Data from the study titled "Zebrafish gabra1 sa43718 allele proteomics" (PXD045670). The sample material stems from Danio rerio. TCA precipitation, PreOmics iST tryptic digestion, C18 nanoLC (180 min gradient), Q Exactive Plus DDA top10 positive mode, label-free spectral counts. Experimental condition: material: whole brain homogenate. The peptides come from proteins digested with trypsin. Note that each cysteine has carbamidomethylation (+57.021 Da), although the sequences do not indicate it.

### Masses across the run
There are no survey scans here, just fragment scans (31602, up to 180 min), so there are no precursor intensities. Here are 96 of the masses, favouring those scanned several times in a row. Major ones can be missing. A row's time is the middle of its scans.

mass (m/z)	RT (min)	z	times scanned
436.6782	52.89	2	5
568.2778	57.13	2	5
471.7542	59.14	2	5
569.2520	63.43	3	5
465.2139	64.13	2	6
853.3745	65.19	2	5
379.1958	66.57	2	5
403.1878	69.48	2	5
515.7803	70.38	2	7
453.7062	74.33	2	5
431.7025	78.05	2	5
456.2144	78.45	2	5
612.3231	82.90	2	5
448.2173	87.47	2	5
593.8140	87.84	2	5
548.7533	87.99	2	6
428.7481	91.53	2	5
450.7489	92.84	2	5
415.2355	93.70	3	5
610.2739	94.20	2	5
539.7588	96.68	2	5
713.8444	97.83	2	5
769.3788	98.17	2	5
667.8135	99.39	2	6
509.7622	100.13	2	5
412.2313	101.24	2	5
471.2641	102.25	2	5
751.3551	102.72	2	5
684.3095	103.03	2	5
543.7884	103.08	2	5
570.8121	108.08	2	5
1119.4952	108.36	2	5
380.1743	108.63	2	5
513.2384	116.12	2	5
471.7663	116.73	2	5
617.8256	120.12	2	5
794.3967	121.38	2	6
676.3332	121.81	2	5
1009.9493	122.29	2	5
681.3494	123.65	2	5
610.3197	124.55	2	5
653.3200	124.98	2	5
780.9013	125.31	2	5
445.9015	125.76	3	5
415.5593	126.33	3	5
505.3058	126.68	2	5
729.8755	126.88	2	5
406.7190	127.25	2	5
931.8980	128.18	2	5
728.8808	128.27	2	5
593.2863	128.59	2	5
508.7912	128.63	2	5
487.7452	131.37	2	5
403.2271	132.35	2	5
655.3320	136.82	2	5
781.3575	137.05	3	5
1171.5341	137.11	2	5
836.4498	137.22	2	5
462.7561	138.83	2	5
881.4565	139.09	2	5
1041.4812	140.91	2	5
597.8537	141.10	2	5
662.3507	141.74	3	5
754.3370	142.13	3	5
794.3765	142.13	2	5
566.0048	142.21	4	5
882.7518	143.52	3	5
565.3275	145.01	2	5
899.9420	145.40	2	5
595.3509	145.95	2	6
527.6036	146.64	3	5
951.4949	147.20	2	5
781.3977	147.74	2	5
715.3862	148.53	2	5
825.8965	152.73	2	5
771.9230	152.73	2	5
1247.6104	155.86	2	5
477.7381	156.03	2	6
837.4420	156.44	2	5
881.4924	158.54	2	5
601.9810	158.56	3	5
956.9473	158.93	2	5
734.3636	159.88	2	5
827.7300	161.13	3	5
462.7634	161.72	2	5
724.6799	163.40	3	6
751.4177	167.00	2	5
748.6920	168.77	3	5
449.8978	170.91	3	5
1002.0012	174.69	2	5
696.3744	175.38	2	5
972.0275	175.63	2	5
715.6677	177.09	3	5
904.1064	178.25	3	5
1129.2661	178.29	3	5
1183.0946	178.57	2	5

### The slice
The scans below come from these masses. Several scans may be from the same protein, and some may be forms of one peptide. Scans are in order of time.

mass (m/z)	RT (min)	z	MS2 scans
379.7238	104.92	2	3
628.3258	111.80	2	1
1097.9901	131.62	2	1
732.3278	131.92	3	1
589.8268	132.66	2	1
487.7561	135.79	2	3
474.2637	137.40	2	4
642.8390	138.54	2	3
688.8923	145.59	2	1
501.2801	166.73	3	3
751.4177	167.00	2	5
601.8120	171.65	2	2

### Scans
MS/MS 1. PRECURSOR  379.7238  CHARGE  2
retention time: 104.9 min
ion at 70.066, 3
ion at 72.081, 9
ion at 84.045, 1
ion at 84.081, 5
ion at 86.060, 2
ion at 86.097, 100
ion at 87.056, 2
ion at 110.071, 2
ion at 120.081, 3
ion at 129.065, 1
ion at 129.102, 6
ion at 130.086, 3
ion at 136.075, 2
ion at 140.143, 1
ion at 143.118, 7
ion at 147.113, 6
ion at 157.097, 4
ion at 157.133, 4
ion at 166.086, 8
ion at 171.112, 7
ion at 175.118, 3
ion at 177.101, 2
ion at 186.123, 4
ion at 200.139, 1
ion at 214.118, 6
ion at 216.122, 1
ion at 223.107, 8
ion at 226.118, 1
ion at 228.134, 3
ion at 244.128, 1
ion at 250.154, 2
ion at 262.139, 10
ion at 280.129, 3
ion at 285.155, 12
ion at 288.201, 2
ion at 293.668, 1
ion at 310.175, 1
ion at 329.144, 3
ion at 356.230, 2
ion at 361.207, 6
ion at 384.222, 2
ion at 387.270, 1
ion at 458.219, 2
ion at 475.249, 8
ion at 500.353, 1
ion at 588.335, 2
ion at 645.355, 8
Leading candidate: LGINVDK [secure]
Peak identities:
m/z 86.097: immonium L/I
m/z 285.155: internal-GIN
m/z 262.139: y2
m/z 72.081: immonium V
m/z 645.355: y6
m/z 475.249: y4
m/z 143.118: a2
m/z 171.112: b2
m/z 147.113: y1
m/z 129.102: y1-18
m/z 214.118: internal-NV
m/z 361.207: y3
m/z 84.081: immonium K-17
m/z 186.123: internal-NV-28
m/z 130.086: y1-17
m/z 228.134: internal-IN
m/z 329.144: internal-NVD
m/z 588.335: y5
m/z 87.056: immonium N
m/z 458.219: y4-17
m/z 384.222: internal-GINV
m/z 244.128: y2-18
m/z 200.139: internal-IN-28

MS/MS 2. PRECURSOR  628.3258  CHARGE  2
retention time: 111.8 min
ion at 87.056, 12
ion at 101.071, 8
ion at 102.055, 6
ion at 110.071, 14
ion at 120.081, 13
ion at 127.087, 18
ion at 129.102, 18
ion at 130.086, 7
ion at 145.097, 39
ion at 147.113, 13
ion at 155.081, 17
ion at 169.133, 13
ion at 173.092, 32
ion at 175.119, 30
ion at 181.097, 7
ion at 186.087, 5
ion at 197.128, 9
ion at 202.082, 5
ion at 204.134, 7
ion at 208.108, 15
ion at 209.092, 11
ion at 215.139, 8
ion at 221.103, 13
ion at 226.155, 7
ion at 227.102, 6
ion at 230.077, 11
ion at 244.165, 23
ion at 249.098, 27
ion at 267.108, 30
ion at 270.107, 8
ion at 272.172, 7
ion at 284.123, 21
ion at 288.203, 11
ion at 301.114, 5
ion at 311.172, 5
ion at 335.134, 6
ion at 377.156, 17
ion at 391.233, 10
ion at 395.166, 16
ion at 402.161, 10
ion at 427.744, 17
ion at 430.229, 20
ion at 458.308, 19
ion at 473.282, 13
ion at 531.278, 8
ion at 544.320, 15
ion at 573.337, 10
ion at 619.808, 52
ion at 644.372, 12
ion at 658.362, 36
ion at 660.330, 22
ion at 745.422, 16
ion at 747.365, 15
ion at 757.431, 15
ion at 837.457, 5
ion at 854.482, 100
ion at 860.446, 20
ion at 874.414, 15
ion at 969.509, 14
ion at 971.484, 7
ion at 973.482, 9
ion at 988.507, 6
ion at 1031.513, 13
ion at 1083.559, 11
Leading candidate: TANDPVNAANLR [secure]
Peak identities:
m/z 854.482: y8
m/z 619.808: precursor-17(2+)
m/z 145.097: a2
m/z 658.362: y6
m/z 173.092: b2
m/z 175.119: y1
m/z 427.744: y8(2+)
m/z 155.081: b2-18
m/z 544.320: y5
m/z 757.431: y7
m/z 969.509: y9
m/z 473.282: y4
m/z 169.133: internal-PV-28
m/z 87.056: immonium N
m/z 230.077: internal-ND
m/z 288.203: y2
m/z 1083.559: y10
m/z 402.161: b4
m/z 197.128: internal-PV
m/z 270.107: b3-17
m/z 311.172: internal-PVN
m/z 837.457: y8-17
m/z 186.087: internal-AN
m/z 202.082: internal-ND-28
m/z 301.114: internal-AND
Apparently also in the isolation window: EHQISPGDFPK/2 at m/z 627.81, with y1 147.113, y2 244.165, b2 267.108, y3 391.233, b3 395.166, y6 660.330, y7 747.365, y8 860.446, y9 988.507

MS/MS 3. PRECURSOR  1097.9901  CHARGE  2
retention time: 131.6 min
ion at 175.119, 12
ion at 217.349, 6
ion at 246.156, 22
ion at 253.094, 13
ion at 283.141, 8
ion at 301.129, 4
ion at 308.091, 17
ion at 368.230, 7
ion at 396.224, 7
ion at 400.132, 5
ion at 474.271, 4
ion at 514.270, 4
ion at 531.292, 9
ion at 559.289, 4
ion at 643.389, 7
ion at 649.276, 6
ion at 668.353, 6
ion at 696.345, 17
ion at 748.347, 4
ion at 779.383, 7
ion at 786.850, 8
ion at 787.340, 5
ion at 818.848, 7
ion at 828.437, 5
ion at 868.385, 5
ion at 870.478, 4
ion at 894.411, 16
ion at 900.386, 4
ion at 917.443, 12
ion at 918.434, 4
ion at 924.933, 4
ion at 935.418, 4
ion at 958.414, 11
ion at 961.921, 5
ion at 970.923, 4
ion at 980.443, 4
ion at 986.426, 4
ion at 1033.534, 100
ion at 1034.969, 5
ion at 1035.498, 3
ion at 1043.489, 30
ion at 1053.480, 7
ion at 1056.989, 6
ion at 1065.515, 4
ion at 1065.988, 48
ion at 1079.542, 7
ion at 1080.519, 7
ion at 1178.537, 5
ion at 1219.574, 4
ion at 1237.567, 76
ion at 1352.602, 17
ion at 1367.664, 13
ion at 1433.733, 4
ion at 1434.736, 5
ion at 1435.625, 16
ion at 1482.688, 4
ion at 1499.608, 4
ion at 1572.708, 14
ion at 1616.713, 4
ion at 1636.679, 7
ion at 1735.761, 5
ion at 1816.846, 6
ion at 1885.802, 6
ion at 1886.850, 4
Leading candidate: GPQLYHM[+15.9949]DPSGTFVQCDAR [secure]
Peak identities:
m/z 1237.567: y11
m/z 1065.988: precursor-64(2+)
m/z 246.156: y2
m/z 696.345: b6
m/z 1352.602: y12
m/z 894.411: b8-64
m/z 1435.625: y13-64
m/z 175.119: y1
m/z 958.414: b8
m/z 531.292: a5
m/z 283.141: b3
m/z 786.850: y14-64(2+)
m/z 1636.679: y14
m/z 818.848: y14(2+)
m/z 1053.480: y9
m/z 396.224: b4
m/z 779.383: b7-64
m/z 368.230: a4
m/z 668.353: a6
m/z 649.276: y5
m/z 400.132: internal-HM[+15.9949]D
m/z 1735.761: y15-64
m/z 868.385: y15-64(2+)
m/z 1499.608: y13
m/z 559.289: b5
m/z 748.347: y6
m/z 900.386: y15(2+)
m/z 1219.574: y11-18

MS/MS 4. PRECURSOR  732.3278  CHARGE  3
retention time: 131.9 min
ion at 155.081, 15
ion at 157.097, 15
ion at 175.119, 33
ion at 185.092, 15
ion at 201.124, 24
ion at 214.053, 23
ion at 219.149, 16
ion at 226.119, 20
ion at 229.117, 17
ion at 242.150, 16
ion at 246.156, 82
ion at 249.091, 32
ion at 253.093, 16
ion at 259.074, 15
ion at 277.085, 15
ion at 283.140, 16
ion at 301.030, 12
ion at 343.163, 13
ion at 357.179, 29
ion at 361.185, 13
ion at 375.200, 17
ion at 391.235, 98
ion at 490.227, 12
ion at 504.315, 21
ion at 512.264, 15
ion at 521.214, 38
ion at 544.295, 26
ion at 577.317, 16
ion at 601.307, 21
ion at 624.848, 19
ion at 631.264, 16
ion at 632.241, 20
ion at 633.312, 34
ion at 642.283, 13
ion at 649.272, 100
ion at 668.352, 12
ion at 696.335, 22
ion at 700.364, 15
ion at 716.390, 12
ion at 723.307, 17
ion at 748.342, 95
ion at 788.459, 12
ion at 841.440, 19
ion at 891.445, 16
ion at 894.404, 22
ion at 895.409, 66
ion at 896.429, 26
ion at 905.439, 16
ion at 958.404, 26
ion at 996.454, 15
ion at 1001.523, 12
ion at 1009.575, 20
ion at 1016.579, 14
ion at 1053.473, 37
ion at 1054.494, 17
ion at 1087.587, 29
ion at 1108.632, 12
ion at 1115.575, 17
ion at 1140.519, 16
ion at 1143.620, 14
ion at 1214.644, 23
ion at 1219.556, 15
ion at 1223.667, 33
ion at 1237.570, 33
Same neutral mass as scan 3, at another charge and at about the same time. Shared peaks include that scan's b3, b8, y1, y2, y5, y6, y9 and y11.
Leading candidate: GPQLYHM[+15.9949]DPSGTFVQCDAR [secure]
Peak identities:
m/z 649.272: y5
m/z 748.342: y6
m/z 246.156: y2
m/z 895.409: y7
m/z 521.214: y4
m/z 1053.473: y9
m/z 175.119: y1
m/z 1237.570: y11
m/z 958.404: b8
m/z 894.404: b8-64
m/z 226.119: internal-PQ
m/z 632.241: y5-17
m/z 375.200: internal-FVQ
m/z 1140.519: y10
m/z 242.150: internal-QL
m/z 631.264: y5-18
m/z 283.140: b3
m/z 157.097: internal-PS-28
m/z 1219.556: y11-18
m/z 185.092: internal-PS
m/z 996.454: y8
m/z 155.081: b2
m/z 361.185: y3
m/z 343.163: internal-PSGT
m/z 490.227: internal-PSGTF

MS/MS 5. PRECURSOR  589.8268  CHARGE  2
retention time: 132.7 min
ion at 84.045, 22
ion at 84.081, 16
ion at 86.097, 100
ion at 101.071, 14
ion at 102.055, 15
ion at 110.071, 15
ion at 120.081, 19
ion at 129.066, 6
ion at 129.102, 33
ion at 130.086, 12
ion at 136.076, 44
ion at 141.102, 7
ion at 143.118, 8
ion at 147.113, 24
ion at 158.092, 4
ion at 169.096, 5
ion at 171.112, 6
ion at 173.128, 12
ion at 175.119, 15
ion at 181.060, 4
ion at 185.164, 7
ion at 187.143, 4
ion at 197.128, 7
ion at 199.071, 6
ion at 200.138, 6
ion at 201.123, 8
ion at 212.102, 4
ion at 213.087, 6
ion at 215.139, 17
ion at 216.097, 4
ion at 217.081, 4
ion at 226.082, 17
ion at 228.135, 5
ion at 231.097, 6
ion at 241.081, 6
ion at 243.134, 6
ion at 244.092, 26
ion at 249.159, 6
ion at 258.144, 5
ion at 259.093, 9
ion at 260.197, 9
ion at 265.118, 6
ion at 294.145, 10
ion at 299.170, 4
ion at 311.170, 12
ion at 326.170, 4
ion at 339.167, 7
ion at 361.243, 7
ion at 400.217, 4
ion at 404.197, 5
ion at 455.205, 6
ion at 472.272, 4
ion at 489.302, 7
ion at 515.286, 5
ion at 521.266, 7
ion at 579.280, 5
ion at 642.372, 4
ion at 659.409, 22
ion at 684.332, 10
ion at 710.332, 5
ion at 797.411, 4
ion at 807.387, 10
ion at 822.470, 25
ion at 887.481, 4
Leading candidate: ENIYAVQTLK [secure]
Peak identities:
m/z 86.097: immonium L/I
m/z 136.076: immonium Y
m/z 129.102: y1-18
m/z 244.092: b2
m/z 822.470: y7
m/z 147.113: y1
m/z 84.045: immonium E-18
m/z 659.409: y6
m/z 226.082: b2-18
m/z 215.139: internal-TL
m/z 84.081: immonium K-17
m/z 102.055: a1
m/z 101.071: immonium Q
m/z 130.086: y1-17
m/z 260.197: y2
m/z 143.118: internal-AV-28
m/z 361.243: y3
m/z 197.128: internal-TL-18
m/z 339.167: b3-18
m/z 489.302: y4
m/z 200.138: internal-NI-28
m/z 171.112: internal-AV
m/z 228.135: internal-NI
m/z 299.170: internal-AVQ
m/z 472.272: y4-17
m/z 216.097: a2
m/z 187.143: internal-TL-28
m/z 400.217: internal-AVQT

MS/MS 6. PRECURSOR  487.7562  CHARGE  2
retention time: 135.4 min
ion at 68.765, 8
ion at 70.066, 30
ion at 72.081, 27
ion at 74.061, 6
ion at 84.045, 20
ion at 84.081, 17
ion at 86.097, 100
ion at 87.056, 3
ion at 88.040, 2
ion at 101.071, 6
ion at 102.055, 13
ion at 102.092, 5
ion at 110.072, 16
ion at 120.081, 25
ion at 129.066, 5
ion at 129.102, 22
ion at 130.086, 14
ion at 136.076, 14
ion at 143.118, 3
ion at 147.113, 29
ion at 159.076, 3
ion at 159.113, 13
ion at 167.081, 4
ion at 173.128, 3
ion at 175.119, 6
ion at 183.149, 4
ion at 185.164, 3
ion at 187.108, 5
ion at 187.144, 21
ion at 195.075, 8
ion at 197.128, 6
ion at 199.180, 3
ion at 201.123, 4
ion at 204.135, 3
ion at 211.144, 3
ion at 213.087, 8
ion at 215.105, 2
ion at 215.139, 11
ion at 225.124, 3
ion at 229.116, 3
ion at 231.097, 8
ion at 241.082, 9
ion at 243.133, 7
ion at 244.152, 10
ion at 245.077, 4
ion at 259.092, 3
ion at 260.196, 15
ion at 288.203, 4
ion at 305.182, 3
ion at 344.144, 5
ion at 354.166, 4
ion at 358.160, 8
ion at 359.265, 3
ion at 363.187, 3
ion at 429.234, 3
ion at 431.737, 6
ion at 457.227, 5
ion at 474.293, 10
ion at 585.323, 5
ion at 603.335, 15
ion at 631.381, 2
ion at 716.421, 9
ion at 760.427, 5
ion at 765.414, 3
Leading candidate: EELEDVIK [secure]
Peak identities:
m/z 86.097: immonium L/I
m/z 147.113: y1
m/z 72.081: immonium V
m/z 129.102: y1-18
m/z 84.045: immonium E-18
m/z 84.081: immonium K-17
m/z 603.335: y5
m/z 260.196: y2
m/z 130.086: y1-17
m/z 102.055: a1
m/z 215.139: internal-EL-28
m/z 474.293: y4
m/z 716.421: y6
m/z 241.082: b2-18
m/z 231.097: a2
m/z 358.160: internal-LED
m/z 243.133: internal-EL
m/z 585.323: y5-18
m/z 344.144: internal-EDV
m/z 457.227: internal-LEDV
m/z 187.108: internal-DV-28
m/z 245.077: internal-ED
m/z 354.166: b3-18
m/z 359.265: y3
m/z 225.124: internal-EL-18
m/z 259.092: b2
m/z 215.105: internal-DV
m/z 88.040: immonium D

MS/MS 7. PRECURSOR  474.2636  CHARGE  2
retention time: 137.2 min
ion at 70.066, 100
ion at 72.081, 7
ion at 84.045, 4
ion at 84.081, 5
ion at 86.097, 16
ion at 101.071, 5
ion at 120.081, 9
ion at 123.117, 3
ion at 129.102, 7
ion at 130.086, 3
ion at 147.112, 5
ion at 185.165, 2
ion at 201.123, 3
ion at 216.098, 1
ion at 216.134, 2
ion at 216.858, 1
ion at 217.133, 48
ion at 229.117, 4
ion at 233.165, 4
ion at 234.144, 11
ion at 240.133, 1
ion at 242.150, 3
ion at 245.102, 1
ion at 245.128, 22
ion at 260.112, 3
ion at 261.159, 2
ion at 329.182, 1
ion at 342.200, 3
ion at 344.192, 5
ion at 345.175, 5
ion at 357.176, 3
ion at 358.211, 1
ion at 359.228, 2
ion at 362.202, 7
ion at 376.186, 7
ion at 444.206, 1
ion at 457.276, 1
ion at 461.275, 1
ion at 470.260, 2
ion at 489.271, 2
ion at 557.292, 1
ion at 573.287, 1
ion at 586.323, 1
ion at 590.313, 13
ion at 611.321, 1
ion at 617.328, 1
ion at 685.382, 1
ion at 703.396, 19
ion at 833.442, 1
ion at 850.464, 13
Leading candidate: PFIDLQSK [secure]
Peak identities:
m/z 70.066: immonium P
m/z 217.133: a2
m/z 245.128: b2
m/z 703.396: y6
m/z 86.097: immonium L/I
m/z 850.464: y7
m/z 590.313: y5
m/z 234.144: y2
m/z 120.081: immonium F
m/z 129.102: y1-18
m/z 376.186: internal-FID
m/z 362.202: y3
m/z 101.071: immonium Q
m/z 147.112: y1
m/z 344.192: y3-18
m/z 345.175: y3-17
m/z 84.081: immonium K-17
m/z 229.117: internal-ID
m/z 233.165: internal-FI-28
m/z 84.045: immonium Q-17
m/z 242.150: internal-LQ
m/z 130.086: y1-17
m/z 357.176: internal-DLQ
m/z 201.123: internal-ID-28
m/z 342.200: internal-IDL
m/z 470.260: internal-IDLQ
m/z 216.134: y2-18
m/z 261.159: internal-FI
m/z 489.271: internal-FIDL
m/z 358.211: b3
m/z 216.098: internal-QS
m/z 573.287: y5-17
m/z 457.276: y4-18
m/z 444.206: internal-DLQS
m/z 586.323: b5
m/z 329.182: internal-LQS
m/z 833.442: y7-17
m/z 685.382: y6-18

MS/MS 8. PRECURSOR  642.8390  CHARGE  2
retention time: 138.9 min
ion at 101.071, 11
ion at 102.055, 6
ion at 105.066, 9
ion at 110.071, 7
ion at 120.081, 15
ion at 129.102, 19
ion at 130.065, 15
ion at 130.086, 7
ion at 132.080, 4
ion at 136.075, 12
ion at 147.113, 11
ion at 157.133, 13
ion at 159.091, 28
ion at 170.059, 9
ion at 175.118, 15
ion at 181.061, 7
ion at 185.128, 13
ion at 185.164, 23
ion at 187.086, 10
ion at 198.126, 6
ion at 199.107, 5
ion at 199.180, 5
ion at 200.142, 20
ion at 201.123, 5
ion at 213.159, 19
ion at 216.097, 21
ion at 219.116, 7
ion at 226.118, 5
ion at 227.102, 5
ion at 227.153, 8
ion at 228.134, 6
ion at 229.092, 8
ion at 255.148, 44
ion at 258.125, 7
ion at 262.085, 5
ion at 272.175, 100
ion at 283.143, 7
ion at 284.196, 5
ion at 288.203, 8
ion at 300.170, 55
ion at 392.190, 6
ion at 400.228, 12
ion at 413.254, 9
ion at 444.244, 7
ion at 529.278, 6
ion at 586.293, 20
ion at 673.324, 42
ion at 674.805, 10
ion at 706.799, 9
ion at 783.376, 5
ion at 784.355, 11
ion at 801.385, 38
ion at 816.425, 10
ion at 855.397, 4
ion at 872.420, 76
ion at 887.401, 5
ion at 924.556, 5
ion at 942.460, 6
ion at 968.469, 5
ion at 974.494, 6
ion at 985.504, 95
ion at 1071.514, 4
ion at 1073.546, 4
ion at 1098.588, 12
Leading candidate: WLLAQSGEQPR [secure]
Peak identities:
m/z 272.175: y2
m/z 985.504: y9
m/z 872.420: y8
m/z 300.170: b2
m/z 255.148: y2-17
m/z 673.324: y6
m/z 801.385: y7
m/z 159.091: immonium W
m/z 216.097: internal-QS
m/z 586.293: y5
m/z 175.118: y1
m/z 157.133: internal-LA-28
m/z 185.128: internal-LA
m/z 400.228: y3
m/z 1098.588: y10
m/z 101.071: immonium Q
m/z 784.355: y7-17
m/z 413.254: b3
m/z 529.278: y4
m/z 102.055: immonium E
m/z 392.190: y7-18(2+)
m/z 783.376: y7-18
m/z 968.469: y9-17
m/z 226.118: internal-QP
m/z 855.397: y8-17

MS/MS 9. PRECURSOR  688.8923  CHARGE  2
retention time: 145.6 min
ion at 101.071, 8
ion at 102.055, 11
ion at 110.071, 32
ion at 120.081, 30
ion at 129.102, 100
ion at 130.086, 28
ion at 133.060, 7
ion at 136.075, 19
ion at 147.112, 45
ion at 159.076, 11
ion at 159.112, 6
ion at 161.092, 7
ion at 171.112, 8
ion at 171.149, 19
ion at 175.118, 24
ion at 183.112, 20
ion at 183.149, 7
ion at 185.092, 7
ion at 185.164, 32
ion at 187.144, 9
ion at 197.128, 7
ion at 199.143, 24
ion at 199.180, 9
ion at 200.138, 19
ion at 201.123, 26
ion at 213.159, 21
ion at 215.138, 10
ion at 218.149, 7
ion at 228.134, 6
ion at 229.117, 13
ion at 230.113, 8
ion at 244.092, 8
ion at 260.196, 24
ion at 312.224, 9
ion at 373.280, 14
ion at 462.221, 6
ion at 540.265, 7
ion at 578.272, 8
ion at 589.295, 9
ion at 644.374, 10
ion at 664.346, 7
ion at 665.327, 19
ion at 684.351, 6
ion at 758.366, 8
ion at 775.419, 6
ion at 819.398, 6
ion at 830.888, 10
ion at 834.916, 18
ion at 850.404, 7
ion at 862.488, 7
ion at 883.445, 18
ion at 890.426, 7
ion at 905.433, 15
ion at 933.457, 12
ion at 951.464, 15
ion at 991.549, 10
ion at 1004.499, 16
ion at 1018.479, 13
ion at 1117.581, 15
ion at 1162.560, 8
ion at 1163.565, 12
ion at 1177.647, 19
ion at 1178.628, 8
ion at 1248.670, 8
Leading candidate: VVLLTGETSTDLK isolated at M+1 [probable]
Peak identities:
m/z 129.102: y1-18
m/z 147.112: y1
m/z 130.086: y1-17
m/z 199.143: b2
m/z 260.196: y2
m/z 1177.647: y11
m/z 171.149: a2
m/z 951.464: y9
m/z 933.457: y9-18
m/z 102.055: immonium E
m/z 312.224: b3
m/z 850.404: y8
m/z 664.346: y6

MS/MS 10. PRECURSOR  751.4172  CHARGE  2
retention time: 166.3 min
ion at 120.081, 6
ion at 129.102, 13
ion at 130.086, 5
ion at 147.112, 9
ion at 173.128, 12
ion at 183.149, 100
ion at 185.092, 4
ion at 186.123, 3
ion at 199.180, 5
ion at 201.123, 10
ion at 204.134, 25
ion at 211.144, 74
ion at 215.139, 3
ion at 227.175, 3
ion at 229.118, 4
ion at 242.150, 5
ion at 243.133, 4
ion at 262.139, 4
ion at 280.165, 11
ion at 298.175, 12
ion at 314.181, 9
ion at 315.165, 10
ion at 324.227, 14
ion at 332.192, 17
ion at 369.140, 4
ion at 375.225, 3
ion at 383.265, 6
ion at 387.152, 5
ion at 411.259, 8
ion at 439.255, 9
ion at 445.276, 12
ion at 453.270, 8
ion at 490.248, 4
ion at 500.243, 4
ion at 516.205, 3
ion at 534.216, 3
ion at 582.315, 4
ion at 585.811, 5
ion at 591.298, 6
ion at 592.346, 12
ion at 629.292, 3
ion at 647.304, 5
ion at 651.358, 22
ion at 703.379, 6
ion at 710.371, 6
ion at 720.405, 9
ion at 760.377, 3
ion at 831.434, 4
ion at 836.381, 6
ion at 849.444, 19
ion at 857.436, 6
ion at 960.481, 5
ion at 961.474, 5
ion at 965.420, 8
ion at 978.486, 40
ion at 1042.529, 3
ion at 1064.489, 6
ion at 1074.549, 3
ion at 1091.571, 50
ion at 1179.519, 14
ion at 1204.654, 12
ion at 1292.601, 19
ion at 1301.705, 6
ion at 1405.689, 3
Leading candidate: ISPLLEEQFLQGK [secure]
Peak identities:
m/z 1091.571: y9
m/z 978.486: y8
m/z 204.134: y2
m/z 651.358: y11(2+)
m/z 849.444: y7
m/z 332.192: y3
m/z 129.102: y1-18
m/z 592.346: y5
m/z 445.276: y4
m/z 1204.654: y10
m/z 298.175: b3
m/z 173.128: a2
m/z 280.165: b3-18
m/z 201.123: b2
m/z 315.165: y3-17
m/z 720.405: y6
m/z 147.112: y1
m/z 314.181: y3-18
m/z 453.270: internal-PLLE
m/z 411.259: b4
m/z 120.081: immonium F
m/z 1301.705: y11
m/z 703.379: y6-17
m/z 383.265: a4
m/z 710.371: internal-PLLEEQ
m/z 130.086: y1-17
m/z 199.180: internal-LL-28
m/z 960.481: y8-18
m/z 387.152: internal-EEQ
m/z 242.150: internal-LQ
m/z 582.315: internal-PLLEE
m/z 369.140: internal-EEQ-18
m/z 831.434: y7-18
m/z 185.092: internal-SP
m/z 243.133: internal-LE
m/z 1074.549: y9-17
m/z 186.123: y2-18
m/z 227.175: internal-LL
m/z 534.216: internal-EEQF
m/z 215.139: internal-LE-28
Apparently also in the isolation window: PIIDVENMTDLDK/2 at m/z 751.87, with b2 211.144, y2 262.139, b3 324.227, y3 375.225, b4 439.255, y4 490.248, y5 591.298, y7 836.381, y8 965.420, y9 1064.489, y10 1179.519, y11 1292.601, y12 1405.689

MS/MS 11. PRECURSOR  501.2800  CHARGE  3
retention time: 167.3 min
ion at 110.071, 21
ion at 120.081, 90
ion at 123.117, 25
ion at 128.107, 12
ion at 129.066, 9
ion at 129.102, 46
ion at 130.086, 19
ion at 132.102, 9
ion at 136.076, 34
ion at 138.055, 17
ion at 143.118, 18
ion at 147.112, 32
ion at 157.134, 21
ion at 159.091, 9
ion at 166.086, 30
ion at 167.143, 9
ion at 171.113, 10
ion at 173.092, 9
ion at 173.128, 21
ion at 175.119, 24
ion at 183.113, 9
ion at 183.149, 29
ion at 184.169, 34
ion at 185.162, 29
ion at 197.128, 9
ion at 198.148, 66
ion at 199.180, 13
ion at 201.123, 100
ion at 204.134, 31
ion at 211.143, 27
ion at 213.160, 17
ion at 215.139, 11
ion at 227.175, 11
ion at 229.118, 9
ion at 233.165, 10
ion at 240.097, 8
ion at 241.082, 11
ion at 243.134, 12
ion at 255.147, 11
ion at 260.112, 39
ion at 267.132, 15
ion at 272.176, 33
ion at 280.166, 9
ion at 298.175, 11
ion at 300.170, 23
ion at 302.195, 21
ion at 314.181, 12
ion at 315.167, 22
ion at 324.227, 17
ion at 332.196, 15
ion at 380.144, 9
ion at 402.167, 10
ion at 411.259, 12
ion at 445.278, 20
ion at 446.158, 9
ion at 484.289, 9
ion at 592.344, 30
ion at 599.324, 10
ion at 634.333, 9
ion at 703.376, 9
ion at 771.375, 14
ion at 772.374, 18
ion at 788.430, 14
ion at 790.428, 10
Same neutral mass as scan 10, at another charge. Recurring here: scan 10's b2, b3, b4, y1, y2, y3, y4 and y5.
Leading candidate: ISPLLEEQFLQGK [secure]
Peak identities:
m/z 201.123: b2
m/z 120.081: immonium F
m/z 129.102: y1-18
m/z 147.112: y1
m/z 204.134: y2
m/z 592.344: y5
m/z 315.167: y3-17
m/z 173.128: a2
m/z 445.278: y4
m/z 130.086: y1-17
m/z 324.227: internal-PLL
m/z 332.196: y3
m/z 314.181: y3-18
m/z 411.259: b4
m/z 298.175: b3
m/z 280.166: b3-18
m/z 703.376: y6-17
m/z 183.113: b2-18

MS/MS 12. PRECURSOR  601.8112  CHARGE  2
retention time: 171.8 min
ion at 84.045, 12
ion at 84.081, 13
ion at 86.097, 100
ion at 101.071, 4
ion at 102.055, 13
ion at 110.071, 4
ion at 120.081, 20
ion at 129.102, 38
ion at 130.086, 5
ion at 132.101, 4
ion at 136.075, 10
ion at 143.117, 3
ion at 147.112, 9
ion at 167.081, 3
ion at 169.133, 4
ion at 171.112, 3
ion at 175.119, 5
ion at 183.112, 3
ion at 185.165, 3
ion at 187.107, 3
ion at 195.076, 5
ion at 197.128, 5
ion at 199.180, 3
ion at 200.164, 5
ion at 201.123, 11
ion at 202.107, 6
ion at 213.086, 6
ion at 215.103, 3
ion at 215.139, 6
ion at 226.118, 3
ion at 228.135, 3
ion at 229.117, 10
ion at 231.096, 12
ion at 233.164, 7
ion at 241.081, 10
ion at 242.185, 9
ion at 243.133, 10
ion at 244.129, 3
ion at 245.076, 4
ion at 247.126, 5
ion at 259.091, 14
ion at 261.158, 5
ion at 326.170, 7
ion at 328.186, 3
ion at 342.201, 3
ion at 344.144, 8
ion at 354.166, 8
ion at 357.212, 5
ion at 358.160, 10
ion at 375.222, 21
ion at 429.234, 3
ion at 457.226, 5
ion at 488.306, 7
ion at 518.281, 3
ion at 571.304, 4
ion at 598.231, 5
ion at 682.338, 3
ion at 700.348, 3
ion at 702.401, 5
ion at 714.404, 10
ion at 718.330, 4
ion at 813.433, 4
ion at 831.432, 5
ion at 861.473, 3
Against scan 6, the neutral mass is about 228.11 Da heavier. Shared peaks include that scan's b2. Moved by the same mass: scan 6's y1 to 375.222 (y3 here), y2 to 488.306 (y4 here), y4 to 702.401 (y6 here).
Leading candidate: EELEDVIKDI [secure]
Peak identities:
m/z 86.097: immonium L/I
m/z 375.222: y3
m/z 259.091: b2
m/z 84.081: immonium K-17
m/z 102.055: a1
m/z 84.045: immonium E-18
m/z 231.096: a2
m/z 243.133: internal-EL
m/z 229.117: y2-18
m/z 241.081: b2-18
m/z 358.160: internal-LED
m/z 242.185: internal-IK
m/z 344.144: internal-EDV
m/z 354.166: b3-18
m/z 488.306: y4
m/z 215.139: internal-EL-28
m/z 598.231: b5-18
m/z 702.401: y6
m/z 357.212: y3-18
m/z 457.226: internal-LEDV
m/z 247.126: y2
m/z 813.433: y7-18
m/z 132.101: y1
m/z 245.076: internal-ED
m/z 244.129: internal-KD
m/z 215.103: internal-DV
m/z 328.186: internal-DVI
m/z 187.107: internal-DV-28

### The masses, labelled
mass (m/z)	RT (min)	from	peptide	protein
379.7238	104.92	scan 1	LGINVDK	ndufs5
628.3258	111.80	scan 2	TANDPVNAANLR	col28a2a
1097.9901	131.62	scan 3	GPQLYHM[+15.9949]DPSGTFVQCDAR	psma5
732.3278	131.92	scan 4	GPQLYHM[+15.9949]DPSGTFVQCDAR	psma5
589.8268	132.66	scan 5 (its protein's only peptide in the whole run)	ENIYAVQTLK	epn1a (rests on one peptide)
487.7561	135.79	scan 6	EELEDVIK	psma5
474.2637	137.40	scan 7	PFIDLQSK	ndufs5
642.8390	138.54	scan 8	WLLAQSGEQPR	ndufs5
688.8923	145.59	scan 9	VVLLTGETSTDLK isolated at M+1	snrnp200
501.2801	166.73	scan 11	ISPLLEEQFLQGK	rps8
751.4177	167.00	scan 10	ISPLLEEQFLQGK	rps8
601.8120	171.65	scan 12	EELEDVIKDI	psma5

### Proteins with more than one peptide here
- Scans 1, 7 and 8: 3 peptides of NADH dehydrogenase [ubiquinone] iron-sulfur protein 5 (ndufs5, Q502P6). These scans cover residues 2-27 of its 106 residues.
- Scans 3, 4, 6 and 12: 3 peptides of Proteasome subunit alpha type (psma5, Q6TGV6). These scans cover residues 150-168 and 232-241 of its 241 residues.